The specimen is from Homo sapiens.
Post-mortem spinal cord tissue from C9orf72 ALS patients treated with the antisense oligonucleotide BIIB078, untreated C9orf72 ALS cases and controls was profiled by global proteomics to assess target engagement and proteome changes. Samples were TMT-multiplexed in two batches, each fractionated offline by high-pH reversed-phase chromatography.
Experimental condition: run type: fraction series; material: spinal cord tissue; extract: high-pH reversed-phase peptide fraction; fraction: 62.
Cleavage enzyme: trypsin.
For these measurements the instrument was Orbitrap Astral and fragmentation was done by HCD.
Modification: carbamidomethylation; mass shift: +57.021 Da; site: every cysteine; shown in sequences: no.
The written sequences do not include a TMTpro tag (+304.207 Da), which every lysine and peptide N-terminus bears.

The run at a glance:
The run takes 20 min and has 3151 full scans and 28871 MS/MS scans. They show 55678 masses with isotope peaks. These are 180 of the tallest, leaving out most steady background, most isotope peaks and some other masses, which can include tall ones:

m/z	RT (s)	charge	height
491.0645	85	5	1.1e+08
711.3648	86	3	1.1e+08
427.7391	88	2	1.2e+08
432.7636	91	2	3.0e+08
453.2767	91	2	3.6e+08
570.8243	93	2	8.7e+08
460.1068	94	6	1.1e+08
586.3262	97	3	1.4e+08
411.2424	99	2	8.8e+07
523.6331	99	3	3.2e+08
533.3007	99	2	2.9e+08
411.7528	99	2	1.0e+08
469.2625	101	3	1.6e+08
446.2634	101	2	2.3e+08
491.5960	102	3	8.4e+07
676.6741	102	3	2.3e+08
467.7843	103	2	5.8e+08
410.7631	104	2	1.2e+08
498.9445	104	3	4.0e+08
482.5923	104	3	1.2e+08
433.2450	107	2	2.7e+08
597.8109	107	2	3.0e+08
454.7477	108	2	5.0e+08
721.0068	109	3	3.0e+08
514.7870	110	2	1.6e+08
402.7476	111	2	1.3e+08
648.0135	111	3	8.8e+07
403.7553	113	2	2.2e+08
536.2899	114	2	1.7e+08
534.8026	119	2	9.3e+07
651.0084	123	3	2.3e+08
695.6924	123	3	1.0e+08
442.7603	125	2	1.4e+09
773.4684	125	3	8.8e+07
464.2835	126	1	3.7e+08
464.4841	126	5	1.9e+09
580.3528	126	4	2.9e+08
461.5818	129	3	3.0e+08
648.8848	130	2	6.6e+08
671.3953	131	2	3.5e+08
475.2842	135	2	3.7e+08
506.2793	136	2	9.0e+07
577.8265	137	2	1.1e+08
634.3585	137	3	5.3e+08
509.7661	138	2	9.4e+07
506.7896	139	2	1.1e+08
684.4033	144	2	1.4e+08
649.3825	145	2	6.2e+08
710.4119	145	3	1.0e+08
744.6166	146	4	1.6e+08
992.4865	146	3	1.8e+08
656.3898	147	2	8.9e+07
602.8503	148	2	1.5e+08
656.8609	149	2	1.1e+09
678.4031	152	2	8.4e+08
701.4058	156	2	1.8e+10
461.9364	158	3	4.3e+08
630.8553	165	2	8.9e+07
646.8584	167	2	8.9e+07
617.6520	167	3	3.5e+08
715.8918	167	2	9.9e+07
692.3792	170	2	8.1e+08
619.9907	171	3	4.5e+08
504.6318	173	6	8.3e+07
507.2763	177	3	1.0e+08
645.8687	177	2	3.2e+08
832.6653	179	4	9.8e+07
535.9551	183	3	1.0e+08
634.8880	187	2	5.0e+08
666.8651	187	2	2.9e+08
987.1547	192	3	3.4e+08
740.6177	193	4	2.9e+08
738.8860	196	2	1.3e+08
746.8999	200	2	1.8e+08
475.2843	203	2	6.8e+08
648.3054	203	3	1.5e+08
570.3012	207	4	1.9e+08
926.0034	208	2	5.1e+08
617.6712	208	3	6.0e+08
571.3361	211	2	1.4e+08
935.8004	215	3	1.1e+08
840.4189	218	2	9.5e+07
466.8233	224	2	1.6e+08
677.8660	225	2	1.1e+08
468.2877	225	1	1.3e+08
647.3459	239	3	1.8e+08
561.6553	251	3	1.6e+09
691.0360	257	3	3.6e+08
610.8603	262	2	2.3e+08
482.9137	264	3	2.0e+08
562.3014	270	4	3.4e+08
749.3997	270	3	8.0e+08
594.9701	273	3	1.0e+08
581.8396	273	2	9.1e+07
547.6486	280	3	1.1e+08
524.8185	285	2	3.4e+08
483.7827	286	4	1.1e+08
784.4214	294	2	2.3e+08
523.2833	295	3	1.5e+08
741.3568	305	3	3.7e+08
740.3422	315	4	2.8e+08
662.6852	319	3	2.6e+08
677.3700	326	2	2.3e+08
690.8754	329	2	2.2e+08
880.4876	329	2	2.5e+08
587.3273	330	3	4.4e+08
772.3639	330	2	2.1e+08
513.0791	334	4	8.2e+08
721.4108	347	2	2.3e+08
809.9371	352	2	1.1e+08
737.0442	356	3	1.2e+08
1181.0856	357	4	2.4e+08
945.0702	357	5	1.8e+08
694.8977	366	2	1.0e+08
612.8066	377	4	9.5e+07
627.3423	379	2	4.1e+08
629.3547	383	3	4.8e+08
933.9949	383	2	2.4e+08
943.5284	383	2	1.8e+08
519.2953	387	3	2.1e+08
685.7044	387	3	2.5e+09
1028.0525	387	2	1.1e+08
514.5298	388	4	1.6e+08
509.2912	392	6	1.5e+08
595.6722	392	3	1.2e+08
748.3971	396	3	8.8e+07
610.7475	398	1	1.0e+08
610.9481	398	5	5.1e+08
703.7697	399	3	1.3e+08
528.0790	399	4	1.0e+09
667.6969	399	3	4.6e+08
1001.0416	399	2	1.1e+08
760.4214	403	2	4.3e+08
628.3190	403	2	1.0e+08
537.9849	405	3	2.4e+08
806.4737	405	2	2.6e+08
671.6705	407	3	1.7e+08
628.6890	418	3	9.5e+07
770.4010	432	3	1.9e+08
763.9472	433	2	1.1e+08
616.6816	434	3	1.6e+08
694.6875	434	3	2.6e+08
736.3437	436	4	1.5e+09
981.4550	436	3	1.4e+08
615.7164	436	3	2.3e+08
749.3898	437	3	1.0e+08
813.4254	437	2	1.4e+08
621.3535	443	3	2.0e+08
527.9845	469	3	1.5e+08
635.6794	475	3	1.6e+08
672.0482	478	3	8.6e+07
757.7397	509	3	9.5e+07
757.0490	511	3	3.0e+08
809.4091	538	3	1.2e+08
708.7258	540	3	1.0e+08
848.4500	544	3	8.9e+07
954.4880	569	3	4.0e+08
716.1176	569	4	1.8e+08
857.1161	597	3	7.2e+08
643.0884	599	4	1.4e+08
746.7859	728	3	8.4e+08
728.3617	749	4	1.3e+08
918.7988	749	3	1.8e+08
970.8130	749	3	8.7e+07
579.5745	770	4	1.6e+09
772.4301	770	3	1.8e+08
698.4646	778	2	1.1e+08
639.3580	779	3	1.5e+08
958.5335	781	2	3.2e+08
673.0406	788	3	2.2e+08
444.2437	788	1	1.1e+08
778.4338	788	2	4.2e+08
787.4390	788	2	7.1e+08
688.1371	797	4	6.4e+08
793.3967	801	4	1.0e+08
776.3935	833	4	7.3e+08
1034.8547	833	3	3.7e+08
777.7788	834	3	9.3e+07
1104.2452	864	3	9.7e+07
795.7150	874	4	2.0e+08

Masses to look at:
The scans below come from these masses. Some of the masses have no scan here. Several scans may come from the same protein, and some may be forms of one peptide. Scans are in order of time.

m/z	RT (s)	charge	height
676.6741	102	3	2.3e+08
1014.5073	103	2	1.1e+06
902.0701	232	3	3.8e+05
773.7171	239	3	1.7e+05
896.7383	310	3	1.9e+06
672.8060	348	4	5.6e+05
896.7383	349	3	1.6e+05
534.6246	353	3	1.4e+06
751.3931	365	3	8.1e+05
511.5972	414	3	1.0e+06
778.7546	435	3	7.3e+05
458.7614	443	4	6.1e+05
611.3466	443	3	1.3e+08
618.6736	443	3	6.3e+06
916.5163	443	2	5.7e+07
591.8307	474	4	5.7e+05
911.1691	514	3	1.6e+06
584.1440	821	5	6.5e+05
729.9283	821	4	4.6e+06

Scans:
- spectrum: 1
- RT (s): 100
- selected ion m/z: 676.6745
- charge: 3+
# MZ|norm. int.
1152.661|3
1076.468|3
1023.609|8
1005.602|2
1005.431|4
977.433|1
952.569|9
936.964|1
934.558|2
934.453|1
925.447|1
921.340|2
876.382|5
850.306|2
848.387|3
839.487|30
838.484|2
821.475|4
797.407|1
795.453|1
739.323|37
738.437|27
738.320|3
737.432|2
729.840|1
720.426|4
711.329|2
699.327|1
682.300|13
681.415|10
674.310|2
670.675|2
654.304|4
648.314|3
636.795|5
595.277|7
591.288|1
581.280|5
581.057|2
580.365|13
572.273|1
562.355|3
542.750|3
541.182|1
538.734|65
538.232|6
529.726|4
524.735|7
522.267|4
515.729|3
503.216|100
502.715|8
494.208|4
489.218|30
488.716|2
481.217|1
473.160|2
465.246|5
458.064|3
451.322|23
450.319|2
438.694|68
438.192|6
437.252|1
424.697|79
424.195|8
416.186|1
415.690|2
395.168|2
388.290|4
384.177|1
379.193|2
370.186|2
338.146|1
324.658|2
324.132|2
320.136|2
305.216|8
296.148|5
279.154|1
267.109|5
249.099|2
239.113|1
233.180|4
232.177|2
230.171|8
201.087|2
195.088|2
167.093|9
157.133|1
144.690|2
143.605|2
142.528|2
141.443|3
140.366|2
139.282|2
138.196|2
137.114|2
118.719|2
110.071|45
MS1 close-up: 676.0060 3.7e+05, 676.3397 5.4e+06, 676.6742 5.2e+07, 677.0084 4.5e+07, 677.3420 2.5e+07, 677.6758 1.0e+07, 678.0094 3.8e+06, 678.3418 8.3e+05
Match: CGCGHEALTGTEK (prob. 99%)
Labelled peaks:
  503.216 b6²⁺
  438.694 b5²⁺
  538.734 b7²⁺
  110.071 immonium H
  739.323 b4
  839.487 y5
  738.437 y4
  451.322 y1
  682.300 b3
  580.365 y2
  681.415 y3
  167.093 int. GH-CO
  952.569 y6
  1023.609 y7
  305.216 tag ion
  595.277 b8²⁺
  636.795 b9-H2O²⁺
  876.382 b5
  465.246 b1
  267.109 int. HE
  821.475 y5-H2O
  1005.431 b6
  494.208 b6-H2O²⁺
  522.267 b2
  654.304 a3
  720.426 y4-H2O
  529.726 b7-H2O²⁺
  1076.468 b7
  848.387 a5
  1152.661 y8
  562.355 y2-H2O
  324.132 int. GHE
  670.675 precursor-H2O³⁺
  711.329 a4
  201.087 int. EA
  395.168 int. GHEA
  320.136 int. HEA-H2O
  195.088 int. GH
  249.099 int. HE-H2O
  934.558 y6-H2O
  674.310 b10²⁺
  1005.602 y7-H2O
  437.252 a1
  239.113 int. HE-CO
  338.146 int. HEA
  977.433 a6

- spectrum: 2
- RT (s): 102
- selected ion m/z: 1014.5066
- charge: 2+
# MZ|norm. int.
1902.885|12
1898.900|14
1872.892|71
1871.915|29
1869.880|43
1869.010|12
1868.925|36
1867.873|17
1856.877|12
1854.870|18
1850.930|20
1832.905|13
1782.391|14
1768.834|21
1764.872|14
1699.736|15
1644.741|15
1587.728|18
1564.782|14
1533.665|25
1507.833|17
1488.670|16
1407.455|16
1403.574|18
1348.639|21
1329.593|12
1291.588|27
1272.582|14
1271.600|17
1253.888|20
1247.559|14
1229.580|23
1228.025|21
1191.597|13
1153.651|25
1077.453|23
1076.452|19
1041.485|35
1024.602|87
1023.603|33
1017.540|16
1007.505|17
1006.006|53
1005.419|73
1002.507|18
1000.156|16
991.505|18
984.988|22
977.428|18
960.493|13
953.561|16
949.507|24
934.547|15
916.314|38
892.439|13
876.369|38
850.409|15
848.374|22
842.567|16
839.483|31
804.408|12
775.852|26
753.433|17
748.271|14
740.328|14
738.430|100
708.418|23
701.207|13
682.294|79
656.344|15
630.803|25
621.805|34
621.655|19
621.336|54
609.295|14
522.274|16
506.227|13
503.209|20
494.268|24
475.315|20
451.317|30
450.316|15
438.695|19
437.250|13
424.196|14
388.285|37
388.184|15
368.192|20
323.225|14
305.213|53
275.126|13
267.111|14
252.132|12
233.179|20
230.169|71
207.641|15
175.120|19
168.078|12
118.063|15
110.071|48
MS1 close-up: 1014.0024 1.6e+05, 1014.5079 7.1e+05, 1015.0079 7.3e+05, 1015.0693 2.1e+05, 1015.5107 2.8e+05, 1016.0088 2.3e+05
Same neutral mass as scan 1, at another charge and at about the same time. Shared peaks include that scan's b5, b6, b6²⁺, b7, y1, y4, y5 and y7.
Match: CGCGHEALTGTEK (prob. 99%)
Labelled peaks:
  738.430 y4
  682.294 b3
  1005.419 b6
  1006.006 precursor-NH3²⁺
  305.213 tag ion
  110.071 immonium H
  876.369 b5
  1023.603 y7
  839.483 y5
  451.317 y1
  494.268 a2
  1077.453 b7 M+1
  848.374 a5
  503.209 b6²⁺
  1076.452 b7
  977.428 a6
  522.274 b2
  934.547 y6-H2O
  1272.582 b9-H2O
  437.250 a1
  1329.593 b10-H2O

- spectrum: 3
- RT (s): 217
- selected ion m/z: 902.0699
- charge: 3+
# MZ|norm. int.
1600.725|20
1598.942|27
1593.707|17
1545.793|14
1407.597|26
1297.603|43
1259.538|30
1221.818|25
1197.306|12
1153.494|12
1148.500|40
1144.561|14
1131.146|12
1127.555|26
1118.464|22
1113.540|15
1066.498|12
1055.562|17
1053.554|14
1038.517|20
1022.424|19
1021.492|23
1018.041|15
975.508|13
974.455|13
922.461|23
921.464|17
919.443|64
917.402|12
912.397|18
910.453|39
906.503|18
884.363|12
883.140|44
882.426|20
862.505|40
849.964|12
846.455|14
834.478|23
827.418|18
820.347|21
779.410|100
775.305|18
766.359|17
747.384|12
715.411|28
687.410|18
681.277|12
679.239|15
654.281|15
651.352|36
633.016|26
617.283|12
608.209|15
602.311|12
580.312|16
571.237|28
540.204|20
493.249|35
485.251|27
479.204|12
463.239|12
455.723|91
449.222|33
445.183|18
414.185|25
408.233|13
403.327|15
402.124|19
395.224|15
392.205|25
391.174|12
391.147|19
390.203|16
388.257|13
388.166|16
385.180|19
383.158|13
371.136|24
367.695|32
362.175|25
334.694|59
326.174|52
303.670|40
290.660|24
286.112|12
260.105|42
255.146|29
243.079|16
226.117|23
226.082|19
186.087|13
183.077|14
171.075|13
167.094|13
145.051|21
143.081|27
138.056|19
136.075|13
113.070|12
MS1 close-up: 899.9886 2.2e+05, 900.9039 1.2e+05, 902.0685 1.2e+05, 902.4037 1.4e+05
Match: M(ox)QAQMQMQMQGGDGDGGALGHHV (prob. 99%)
Labelled peaks:
  779.410 b4
  919.443 y10
  1297.603 b8
  1148.500 y13
  910.453 b5
  651.352 b3
  449.222 y4
  1259.538 y14-NH3
  255.146 y2
  715.411 b4-CH4SO
  1407.597 y15
  392.205 y3
  1021.492 b6-NH3
  1118.464 y22-NH3²⁺
  1038.517 b6
  391.147 int. MQM
  580.312 b2
  388.166 int. QMQ
  186.087 int. GGA
  747.384 y8

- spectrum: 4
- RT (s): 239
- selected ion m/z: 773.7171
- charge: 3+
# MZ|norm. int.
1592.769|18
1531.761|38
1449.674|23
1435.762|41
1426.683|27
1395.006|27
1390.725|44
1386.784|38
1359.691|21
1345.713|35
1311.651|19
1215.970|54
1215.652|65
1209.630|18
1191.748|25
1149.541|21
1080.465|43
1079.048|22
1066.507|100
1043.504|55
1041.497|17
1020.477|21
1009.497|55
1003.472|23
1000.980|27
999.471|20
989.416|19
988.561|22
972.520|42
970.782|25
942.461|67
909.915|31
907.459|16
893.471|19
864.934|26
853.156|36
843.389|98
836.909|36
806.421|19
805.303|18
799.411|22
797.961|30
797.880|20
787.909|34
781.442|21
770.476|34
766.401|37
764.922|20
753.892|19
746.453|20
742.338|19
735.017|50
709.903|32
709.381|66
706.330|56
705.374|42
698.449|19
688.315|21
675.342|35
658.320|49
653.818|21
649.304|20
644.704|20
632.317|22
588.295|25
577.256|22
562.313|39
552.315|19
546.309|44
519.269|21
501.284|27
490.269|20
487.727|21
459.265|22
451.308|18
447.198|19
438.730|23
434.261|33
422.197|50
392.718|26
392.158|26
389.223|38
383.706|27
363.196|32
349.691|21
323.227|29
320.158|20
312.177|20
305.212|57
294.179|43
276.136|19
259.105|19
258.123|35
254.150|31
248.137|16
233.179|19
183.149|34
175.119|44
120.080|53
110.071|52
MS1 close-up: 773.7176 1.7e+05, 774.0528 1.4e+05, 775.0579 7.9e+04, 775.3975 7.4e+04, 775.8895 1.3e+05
Match: EQFGQDGPITVHCSAGVGR (prob. 99%)
Labelled peaks:
  1066.507 b7
  843.389 y8
  942.461 y9
  709.381 b3
  305.212 tag ion
  706.330 y7
  1009.497 b6
  1043.504 y10
  120.080 immonium F
  110.071 immonium H
  422.197 y8²⁺
  546.309 y6
  175.119 y1
  562.313 b2
  766.401 b4
  434.261 b1
  459.265 y5
  688.315 y7-H2O
  1359.691 b10-H2O
  1592.769 y16-H2O

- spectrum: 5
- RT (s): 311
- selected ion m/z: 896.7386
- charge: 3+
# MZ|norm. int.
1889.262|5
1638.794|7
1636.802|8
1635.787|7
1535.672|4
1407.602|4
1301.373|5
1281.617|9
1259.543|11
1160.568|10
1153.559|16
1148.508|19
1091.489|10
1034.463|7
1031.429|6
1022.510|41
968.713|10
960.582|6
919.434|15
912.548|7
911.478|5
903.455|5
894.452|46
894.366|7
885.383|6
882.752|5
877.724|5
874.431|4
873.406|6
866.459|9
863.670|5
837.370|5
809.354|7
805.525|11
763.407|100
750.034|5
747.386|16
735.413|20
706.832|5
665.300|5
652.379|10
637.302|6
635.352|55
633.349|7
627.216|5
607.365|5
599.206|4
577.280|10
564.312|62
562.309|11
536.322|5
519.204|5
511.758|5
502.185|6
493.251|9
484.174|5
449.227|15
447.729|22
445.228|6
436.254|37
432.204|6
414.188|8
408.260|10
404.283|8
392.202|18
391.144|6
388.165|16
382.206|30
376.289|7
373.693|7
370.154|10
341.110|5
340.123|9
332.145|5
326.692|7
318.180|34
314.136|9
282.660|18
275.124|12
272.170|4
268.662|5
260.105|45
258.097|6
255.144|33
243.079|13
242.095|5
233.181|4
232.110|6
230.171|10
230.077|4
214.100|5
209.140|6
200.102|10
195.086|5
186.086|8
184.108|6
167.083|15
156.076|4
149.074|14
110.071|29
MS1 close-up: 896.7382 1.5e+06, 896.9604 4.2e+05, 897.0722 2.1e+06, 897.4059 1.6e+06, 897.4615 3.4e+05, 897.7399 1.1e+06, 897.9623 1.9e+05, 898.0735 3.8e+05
Against scan 3, the neutral mass is about 15.99 Da lighter. The peaks in common include scan 3's y2, y3, y4, y8, y10, y13 and y15. Shifted by that mass: that scan's b2 to 564.312, b3 to 635.352, b4 to 763.407, b5 to 894.452, b6 to 1022.510.
Match: MQAQMQMQMQGGDGDGGALGHHV (prob. 99%)
Labelled peaks:
  763.407 b4
  564.312 b2
  635.352 b3
  894.452 b5
  260.105 int. QM
  1022.510 b6
  436.254 b1
  255.144 y2
  110.071 immonium H
  735.413 a4
  1148.508 y13
  392.202 y3
  388.165 int. QMQ
  1153.559 b7
  747.386 y8
  449.227 y4
  919.434 y10
  275.124 int. HH
  1259.543 y14-NH3
  562.309 y5
  200.102 int. QA
  1091.489 y12
  408.260 a1
  866.459 a5
  1281.617 b8
  186.086 int. QG
  633.349 y6
  1034.463 y11
  445.228 int. LGHH
  391.144 int. MQM
  232.110 int. QM-CO
  536.322 a2
  332.145 int. GHH
  519.204 int. QMQM
  607.365 a3
  195.086 int. GH
  1535.672 y16
  1407.602 y15
  230.077 int. GGD

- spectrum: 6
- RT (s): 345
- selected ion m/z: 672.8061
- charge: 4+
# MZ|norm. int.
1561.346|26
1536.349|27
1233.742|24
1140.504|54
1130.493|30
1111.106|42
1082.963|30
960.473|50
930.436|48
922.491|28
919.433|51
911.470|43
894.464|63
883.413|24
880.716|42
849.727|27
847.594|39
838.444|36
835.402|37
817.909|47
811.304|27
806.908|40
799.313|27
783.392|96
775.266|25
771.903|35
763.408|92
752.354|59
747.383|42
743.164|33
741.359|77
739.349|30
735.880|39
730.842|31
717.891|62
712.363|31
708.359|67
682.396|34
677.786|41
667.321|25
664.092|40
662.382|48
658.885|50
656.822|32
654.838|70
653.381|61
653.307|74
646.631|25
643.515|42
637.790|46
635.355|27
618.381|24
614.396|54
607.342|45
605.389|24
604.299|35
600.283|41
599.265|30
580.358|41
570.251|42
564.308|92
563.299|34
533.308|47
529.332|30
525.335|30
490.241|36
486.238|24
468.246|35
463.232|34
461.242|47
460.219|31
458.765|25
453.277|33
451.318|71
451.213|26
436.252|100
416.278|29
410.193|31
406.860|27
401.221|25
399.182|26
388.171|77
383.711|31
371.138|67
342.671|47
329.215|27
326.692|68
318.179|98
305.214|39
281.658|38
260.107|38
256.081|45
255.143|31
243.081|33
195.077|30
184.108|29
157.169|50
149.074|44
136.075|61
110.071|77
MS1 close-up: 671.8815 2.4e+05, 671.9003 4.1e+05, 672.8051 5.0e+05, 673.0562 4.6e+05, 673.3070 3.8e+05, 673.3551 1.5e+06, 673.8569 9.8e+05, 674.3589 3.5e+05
The same neutral mass as scan 5, in a different charge state. The peaks in common include that scan's b1, b2, b3, b4, y2, y8 and y10.
Match: MQAQMQMQMQGGDGDGGALGHHV (prob. 90%)
Labelled peaks:
  436.252 b1
  763.408 b4
  564.308 b2
  110.071 immonium H
  919.433 y10
  607.342 a3
  747.383 y8
  305.214 tag ion
  281.658 y5²⁺
  255.143 y2
  460.219 y10²⁺
  1130.493 y13-H2O
  635.355 b3
  451.213 y10-H2O²⁺

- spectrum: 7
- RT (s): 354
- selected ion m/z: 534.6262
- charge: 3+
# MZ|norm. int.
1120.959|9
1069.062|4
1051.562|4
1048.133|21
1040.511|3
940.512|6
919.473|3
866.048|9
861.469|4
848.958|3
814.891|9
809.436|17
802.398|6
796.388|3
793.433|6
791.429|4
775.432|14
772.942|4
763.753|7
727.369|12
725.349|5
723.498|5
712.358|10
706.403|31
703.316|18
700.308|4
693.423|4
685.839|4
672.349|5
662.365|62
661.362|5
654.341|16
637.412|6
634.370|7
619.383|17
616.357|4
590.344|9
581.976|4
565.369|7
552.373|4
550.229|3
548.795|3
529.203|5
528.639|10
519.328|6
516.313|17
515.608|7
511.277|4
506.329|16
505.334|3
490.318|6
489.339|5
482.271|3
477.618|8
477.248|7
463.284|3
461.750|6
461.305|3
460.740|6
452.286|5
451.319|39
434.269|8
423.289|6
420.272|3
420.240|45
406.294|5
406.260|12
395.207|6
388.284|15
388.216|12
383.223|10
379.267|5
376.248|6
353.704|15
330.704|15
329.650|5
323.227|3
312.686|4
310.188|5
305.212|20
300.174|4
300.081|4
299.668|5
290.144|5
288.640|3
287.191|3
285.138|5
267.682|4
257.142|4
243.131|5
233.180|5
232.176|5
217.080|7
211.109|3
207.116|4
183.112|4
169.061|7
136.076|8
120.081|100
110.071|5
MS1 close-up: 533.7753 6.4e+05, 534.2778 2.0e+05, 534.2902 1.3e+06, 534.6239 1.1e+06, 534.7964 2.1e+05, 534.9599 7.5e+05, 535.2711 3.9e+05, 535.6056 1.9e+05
Match: DLEFSDT(-h2o)GK (prob. 50%); else DLEFSD(-h2o)TGK (prob. 30%); else DLEFS(-h2o)DTGK (prob. 10%)
Labelled peaks (first sequence):
  120.081 immonium F
  662.365 b3
  420.240 b1
  451.319 y1
  706.403 y4
  305.212 tag ion
  809.436 b4
  353.704 y4²⁺
  775.432 y5-H2O
  388.216 y5-H2O²⁺
  634.370 a3
  793.433 y5
  461.750 y6-H2O²⁺
  791.429 b4-H2O
  505.334 a2

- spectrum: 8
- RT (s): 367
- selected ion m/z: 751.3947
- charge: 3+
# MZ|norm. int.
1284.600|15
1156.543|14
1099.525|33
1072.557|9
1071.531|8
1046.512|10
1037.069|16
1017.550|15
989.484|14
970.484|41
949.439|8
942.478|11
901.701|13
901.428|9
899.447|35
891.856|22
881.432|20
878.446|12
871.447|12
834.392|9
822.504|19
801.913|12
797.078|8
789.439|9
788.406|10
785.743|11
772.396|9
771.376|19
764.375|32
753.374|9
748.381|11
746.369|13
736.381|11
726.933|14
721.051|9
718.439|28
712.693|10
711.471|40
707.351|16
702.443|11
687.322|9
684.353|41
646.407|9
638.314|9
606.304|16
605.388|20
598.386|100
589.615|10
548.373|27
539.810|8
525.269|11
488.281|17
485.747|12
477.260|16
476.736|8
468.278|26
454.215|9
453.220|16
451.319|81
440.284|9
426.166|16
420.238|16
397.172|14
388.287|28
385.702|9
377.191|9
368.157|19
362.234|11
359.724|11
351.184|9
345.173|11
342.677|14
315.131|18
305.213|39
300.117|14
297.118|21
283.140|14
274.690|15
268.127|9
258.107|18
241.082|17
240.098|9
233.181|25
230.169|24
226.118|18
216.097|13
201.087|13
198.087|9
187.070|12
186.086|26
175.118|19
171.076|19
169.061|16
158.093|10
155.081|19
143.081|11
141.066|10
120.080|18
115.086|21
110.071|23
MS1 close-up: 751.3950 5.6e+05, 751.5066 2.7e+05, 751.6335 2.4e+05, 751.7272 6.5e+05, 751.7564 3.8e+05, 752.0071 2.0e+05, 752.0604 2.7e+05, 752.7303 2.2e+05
Match: YSESQAEGQEQLFK (prob. 99%)
Labelled peaks:
  598.386 y2
  451.319 y1
  684.353 b3
  970.484 b6
  711.471 y3
  305.213 tag ion
  899.447 b5
  1099.525 b7
  468.278 b1
  297.118 int. EGQ-H2O
  881.432 b5-H2O
  771.376 b4
  822.504 y4-NH3
  315.131 int. EGQ
  120.080 immonium F
  258.107 int. AEG
  1284.600 b9
  1156.543 b8
  871.447 a5
  942.478 a6
  440.284 a1
  240.098 int. AEG-H2O
  753.374 b4-H2O
  1071.531 a7
  539.810 y6-H2O²⁺

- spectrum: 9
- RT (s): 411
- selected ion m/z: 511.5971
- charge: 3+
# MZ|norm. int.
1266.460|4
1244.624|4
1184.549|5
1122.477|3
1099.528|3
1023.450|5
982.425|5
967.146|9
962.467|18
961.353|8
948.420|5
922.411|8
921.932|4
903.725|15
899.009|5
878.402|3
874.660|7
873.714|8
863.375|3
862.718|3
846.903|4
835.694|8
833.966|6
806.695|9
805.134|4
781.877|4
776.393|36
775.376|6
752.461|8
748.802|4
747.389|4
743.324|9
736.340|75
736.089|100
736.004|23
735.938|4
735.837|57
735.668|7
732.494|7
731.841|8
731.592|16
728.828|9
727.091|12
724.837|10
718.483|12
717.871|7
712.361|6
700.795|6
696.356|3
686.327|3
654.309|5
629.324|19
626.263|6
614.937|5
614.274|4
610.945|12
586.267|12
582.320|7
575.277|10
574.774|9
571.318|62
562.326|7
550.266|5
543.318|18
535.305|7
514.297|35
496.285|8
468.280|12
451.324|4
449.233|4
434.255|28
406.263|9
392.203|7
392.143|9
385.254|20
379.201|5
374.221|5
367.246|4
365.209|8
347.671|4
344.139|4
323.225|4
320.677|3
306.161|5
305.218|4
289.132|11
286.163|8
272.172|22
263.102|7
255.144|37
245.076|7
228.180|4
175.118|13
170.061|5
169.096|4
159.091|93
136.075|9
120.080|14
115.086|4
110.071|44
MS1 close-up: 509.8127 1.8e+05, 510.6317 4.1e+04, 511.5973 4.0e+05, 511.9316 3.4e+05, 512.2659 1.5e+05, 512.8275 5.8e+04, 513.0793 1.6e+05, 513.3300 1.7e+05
Match: EHWFDELPR (prob. 99%)
Labelled peaks:
  159.091 immonium W
  571.318 b2
  110.071 immonium H
  255.144 y2-NH3
  776.393 y6
  514.297 y4
  434.255 b1
  272.172 y2
  385.254 y3
  629.324 y5
  962.467 y7
  543.318 a2
  120.080 immonium F
  175.118 y1
  575.277 b6²⁺ M+1
  392.143 int. FDE
  574.774 b6²⁺
  406.263 a1
  496.285 y4-H2O
  286.163 b2²⁺
  263.102 int. FD
  245.076 int. DE
  379.201 b3²⁺
  306.161 y5-H2O²⁺
  550.266 y8²⁺
  367.246 y3-H2O
  1099.528 y8

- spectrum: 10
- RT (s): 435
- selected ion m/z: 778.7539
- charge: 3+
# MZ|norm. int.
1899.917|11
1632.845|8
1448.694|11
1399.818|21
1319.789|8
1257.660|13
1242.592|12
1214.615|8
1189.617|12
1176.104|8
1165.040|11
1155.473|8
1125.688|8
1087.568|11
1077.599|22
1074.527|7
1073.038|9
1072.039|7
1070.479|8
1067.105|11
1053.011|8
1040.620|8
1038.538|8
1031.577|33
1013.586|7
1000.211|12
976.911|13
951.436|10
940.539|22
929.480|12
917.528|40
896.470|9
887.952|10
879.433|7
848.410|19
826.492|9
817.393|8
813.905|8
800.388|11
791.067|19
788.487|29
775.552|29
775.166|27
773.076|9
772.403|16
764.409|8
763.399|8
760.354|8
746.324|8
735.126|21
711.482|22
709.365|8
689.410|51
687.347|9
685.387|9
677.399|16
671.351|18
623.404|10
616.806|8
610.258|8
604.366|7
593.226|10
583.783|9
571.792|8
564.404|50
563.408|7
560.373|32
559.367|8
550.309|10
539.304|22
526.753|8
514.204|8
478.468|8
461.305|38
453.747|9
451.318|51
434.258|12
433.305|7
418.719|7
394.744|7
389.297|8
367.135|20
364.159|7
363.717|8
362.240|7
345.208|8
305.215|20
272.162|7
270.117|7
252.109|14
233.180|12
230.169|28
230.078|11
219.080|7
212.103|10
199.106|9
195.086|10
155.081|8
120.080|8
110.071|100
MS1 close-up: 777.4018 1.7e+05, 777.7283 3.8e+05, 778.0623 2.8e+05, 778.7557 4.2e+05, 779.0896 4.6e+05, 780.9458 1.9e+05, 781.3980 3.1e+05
Match: GVVEVENPEHNDFLK (prob. 99%)
Labelled peaks:
  110.071 immonium H
  689.410 b4
  451.318 y1
  564.404 y2
  917.528 b6
  461.305 b2
  1031.577 b7
  560.373 b3
  788.487 b5
  940.539 y5
  711.482 y3
  1077.599 y6
  539.304 y6²⁺
  305.215 tag ion
  367.135 int. HND
  252.109 int. HN
  1257.660 b9
  1189.617 y7-NH3
  230.078 int. ND
  212.103 int. NP
  887.952 y12²⁺
  826.492 y4
  773.076 precursor-NH3³⁺
  709.365 y9²⁺
  514.204 int. HNDF
  120.080 immonium F
  879.433 y12-NH3²⁺
  433.305 a2
  364.159 int. PEH
  362.240 b1

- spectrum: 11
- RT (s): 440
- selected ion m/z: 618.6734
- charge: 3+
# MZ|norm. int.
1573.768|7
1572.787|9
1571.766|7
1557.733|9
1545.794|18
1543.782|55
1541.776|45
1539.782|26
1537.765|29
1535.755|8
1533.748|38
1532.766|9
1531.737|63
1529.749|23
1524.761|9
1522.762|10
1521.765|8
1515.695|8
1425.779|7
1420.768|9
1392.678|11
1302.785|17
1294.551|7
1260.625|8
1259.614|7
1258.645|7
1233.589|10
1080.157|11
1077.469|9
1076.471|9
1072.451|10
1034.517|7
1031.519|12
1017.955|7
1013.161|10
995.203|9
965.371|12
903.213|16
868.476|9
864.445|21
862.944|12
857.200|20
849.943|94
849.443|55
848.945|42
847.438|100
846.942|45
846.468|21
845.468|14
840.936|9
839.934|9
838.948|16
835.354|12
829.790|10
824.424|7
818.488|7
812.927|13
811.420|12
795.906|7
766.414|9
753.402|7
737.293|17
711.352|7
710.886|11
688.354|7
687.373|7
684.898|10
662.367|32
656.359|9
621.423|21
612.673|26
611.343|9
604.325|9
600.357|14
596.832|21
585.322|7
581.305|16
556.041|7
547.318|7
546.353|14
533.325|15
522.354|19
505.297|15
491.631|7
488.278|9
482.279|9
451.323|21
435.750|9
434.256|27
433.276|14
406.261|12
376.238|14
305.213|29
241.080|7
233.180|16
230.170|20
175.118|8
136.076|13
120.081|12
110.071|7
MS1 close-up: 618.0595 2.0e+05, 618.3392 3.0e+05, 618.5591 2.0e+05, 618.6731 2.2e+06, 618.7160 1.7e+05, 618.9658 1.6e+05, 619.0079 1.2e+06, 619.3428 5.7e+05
Match: EVEIAYSDVAK and a sodium ion in place of a proton (+21.982 Da), position not fixed by the fragments (prob. 65%)
Labelled peaks:
  662.367 b3
  305.213 tag ion
  434.256 b1
  612.673 precursor-H2O³⁺
  451.323 y1
  621.423 y3
  596.832 y8²⁺
  522.354 y2
  533.325 b2
  845.468 y5
  136.076 immonium Y
  406.261 a1
  710.886 y10²⁺
  1233.589 b8
  1420.768 y10

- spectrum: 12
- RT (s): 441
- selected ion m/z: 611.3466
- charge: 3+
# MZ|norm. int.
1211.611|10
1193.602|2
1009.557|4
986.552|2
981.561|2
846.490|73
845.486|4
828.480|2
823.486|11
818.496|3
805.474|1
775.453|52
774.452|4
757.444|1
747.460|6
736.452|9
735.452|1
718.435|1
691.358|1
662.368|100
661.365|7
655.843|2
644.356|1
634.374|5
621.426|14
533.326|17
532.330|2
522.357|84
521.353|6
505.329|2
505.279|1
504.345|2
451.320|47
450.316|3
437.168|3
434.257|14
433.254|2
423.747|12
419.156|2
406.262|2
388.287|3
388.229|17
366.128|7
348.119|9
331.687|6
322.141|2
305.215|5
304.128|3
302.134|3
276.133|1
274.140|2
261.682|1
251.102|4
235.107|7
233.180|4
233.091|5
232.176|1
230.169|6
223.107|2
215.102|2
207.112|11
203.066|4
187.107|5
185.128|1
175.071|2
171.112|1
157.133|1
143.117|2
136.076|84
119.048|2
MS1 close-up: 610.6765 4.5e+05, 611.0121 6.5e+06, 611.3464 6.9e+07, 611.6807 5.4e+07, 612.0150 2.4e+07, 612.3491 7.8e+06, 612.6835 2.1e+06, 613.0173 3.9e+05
Match: EVEIAYSDVAK (prob. 99%)
Labelled peaks:
  662.368 b3
  136.076 immonium Y
  522.357 y2
  846.490 b5
  775.453 b4
  451.320 y1
  533.326 b2
  621.426 y3
  434.257 b1
  207.112 int. AY-CO
  823.486 y5
  1211.611 b8
  348.119 int. YSD-H2O
  736.452 y4
  366.128 int. YSD
  235.107 int. AY
  747.460 a4
  187.107 int. DV-CO
  634.374 a3
  305.215 tag ion
  233.091 int. YS-H2O
  203.066 int. SD
  1009.557 b6
  251.102 int. YS
  437.168 int. AYSD
  302.134 int. SDV
  818.496 a5
  304.128 int. AYS-H2O
  215.102 int. DV
  986.552 y6
  223.107 int. YS-CO
  505.329 a2
  828.480 b5-H2O
  143.117 int. VA-CO
  504.345 y2-H2O
  406.262 a1
  981.561 a6
  175.071 int. SD-CO
  1193.602 b8-H2O
  322.141 int. AYS
  185.128 int. IA
  171.112 int. VA
  157.133 int. IA-CO
  805.474 y5-H2O
  757.444 b4-H2O
  644.356 b3-H2O
  261.682 y2²⁺

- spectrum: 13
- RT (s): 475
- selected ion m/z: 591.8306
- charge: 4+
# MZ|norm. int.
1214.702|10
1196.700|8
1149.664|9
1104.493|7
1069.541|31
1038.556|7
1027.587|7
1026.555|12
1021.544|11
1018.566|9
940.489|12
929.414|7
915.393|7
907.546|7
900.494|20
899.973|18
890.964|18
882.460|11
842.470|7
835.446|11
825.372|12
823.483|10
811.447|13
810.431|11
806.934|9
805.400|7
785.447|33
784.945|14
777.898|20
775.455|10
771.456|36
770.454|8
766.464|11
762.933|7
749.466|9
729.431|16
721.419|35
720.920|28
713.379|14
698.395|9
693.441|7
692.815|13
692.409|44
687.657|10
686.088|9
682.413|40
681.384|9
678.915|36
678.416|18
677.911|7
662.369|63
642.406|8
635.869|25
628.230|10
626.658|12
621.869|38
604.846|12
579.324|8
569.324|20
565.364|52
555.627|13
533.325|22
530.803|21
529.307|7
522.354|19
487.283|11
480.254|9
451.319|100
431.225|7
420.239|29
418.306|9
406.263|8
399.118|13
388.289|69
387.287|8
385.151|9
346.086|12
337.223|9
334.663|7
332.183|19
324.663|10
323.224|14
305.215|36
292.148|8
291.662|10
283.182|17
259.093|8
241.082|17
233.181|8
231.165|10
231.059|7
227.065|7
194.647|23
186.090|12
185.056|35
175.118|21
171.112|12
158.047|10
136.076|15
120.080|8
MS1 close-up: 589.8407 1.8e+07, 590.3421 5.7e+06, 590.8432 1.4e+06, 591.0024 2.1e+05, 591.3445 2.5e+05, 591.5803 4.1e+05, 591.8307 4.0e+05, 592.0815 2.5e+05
Match: DLEIERPILGQN(deam)DNK with an M+1 precursor (prob. 60%); else DLEIERPILGQ(deam)NDNK with an M+1 precursor (prob. 30%)
Labelled peaks (first sequence):
  451.319 y1
  662.369 b3
  565.364 y2
  692.409 b9²⁺
  305.215 tag ion
  721.419 y10-H2O²⁺
  785.447 b11²⁺ M+1
  420.239 b1
  720.920 b10²⁺
  635.869 b8²⁺
  533.325 b2
  530.803 b6²⁺
  332.183 y3-NH3²⁺
  899.973 b13²⁺
  890.964 b13-H2O²⁺
  283.182 y2²⁺
  784.945 b11²⁺
  487.283 y10³⁺
  775.455 b4
  579.324 b7²⁺
  842.470 b12²⁺

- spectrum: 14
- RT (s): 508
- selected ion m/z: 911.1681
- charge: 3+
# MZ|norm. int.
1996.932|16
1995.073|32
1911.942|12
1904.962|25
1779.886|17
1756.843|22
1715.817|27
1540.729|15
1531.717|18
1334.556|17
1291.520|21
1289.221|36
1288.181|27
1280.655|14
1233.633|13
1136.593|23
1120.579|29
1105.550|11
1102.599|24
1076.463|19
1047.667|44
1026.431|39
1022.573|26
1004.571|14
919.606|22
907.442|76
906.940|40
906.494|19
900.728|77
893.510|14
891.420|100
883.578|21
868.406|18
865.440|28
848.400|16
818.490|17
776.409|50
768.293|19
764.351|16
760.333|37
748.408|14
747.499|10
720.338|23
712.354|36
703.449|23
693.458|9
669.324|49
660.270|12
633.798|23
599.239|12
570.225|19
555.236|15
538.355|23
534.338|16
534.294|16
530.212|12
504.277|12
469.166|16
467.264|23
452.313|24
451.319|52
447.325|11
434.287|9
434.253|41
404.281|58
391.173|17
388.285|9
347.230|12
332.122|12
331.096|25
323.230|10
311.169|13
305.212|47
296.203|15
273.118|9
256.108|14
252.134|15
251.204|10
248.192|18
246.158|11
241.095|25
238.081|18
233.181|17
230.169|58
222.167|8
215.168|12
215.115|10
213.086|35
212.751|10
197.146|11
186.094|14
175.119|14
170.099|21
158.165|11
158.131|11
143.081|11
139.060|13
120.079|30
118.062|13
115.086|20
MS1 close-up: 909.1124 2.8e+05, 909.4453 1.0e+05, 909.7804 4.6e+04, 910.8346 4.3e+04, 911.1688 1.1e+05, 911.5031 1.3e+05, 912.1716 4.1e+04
Match: VENEDMN(deam)KDQILLEK (prob. 85%)
Labelled peaks:
  891.420 b5
  907.442 b10²⁺ M+1
  404.281 b1
  451.319 y1
  776.409 b4
  305.212 tag ion
  1047.667 y6
  906.940 b10²⁺
  919.606 y5
  748.408 a4
  347.230 y3²⁺
  434.287 y1-NH3
  693.458 y3

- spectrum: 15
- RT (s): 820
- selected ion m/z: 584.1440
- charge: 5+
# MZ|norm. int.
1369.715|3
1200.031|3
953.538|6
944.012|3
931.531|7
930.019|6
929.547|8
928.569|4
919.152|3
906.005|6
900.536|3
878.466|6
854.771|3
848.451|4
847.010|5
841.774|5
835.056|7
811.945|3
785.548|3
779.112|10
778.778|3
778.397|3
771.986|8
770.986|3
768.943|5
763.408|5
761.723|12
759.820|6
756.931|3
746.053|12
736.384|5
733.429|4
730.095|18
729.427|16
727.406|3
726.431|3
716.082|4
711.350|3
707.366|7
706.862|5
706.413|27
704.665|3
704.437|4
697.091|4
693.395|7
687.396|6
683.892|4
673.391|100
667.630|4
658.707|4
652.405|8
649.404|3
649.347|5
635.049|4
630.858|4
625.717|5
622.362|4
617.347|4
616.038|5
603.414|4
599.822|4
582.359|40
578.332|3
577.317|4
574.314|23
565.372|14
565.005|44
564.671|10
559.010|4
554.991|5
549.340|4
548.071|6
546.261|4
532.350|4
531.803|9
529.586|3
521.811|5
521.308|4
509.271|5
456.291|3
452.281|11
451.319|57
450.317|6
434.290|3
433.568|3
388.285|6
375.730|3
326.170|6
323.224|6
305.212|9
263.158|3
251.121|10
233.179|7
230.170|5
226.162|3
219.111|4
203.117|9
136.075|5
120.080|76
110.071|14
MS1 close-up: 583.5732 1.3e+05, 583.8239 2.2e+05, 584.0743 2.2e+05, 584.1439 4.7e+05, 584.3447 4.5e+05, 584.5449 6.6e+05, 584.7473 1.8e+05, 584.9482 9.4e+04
Match: FISPFGHGLKPLDVAFMK (prob. 99%)
Labelled peaks:
  673.391 b13³⁺
  120.080 immonium F
  451.319 y1
  565.005 b10³⁺
  582.359 y2
  706.413 b14³⁺
  574.314 b8²⁺
  730.095 b15³⁺
  729.427 y3
  565.372 b2
  110.071 immonium H
  452.281 b1
  779.112 b16³⁺
  305.212 tag ion
  652.405 b3
  953.538 b6
  326.170 int. PLD
  847.010 b10²⁺
  635.049 b12³⁺
  219.111 int. AF
  630.858 b9²⁺
  603.414 int. GLK
  226.162 y1²⁺
  434.290 y1-NH3

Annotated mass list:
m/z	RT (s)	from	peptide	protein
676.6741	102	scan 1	CGCGHEALTGTEK	PLP1
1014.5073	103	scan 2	CGCGHEALTGTEK	PLP1
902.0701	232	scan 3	M(ox)QAQMQMQMQGGDGDGGALGHHV	SEPTIN2
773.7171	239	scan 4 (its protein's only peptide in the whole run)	EQFGQDGPITVHCSAGVGR	PTPRF (rests on one peptide)
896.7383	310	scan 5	MQAQMQMQMQGGDGDGGALGHHV	SEPTIN2
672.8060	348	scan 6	MQAQMQMQMQGGDGDGGALGHHV	SEPTIN2
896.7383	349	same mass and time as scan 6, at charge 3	MQAQMQMQMQGGDGDGGALGHHV	SEPTIN2
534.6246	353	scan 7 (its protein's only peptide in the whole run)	DLEFSDT(-h2o)GK (site uncertain)	SCN4B (rests on one peptide)
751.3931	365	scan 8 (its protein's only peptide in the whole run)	YSESQAEGQEQLFK	VPS13D (rests on one peptide)
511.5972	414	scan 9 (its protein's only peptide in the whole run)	EHWFDELPR	TPCN1 (rests on one peptide)
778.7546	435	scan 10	GVVEVENPEHNDFLK	SEPTIN2
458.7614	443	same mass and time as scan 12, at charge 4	EVEIAYSDVAK	CLIC4
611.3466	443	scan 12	EVEIAYSDVAK	CLIC4
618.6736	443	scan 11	EVEIAYSDVAK plus a sodium ion in place of a proton (+21.982 Da), site not determined (uncertain)	CLIC4, if the peptide is right
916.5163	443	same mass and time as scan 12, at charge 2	EVEIAYSDVAK	CLIC4
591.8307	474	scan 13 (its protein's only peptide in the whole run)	DLEIERPILGQN(deam)DNK with an M+1 precursor (uncertain)	NDRG3 (rests on one peptide)
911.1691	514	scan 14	VENEDMN(deam)KDQILLEK	SEPTIN2
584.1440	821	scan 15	FISPFGHGLKPLDVAFMK	SEPTIN2
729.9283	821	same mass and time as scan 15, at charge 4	FISPFGHGLKPLDVAFMK	SEPTIN2

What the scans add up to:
- Scans 3, 5, 6, 10, 14 and 15: 4 peptides of Septin-2 (SEPTIN2, Q15019). These scans cover residues 152-169, 261-275, 311-325 and 339-361 of its 361 residues.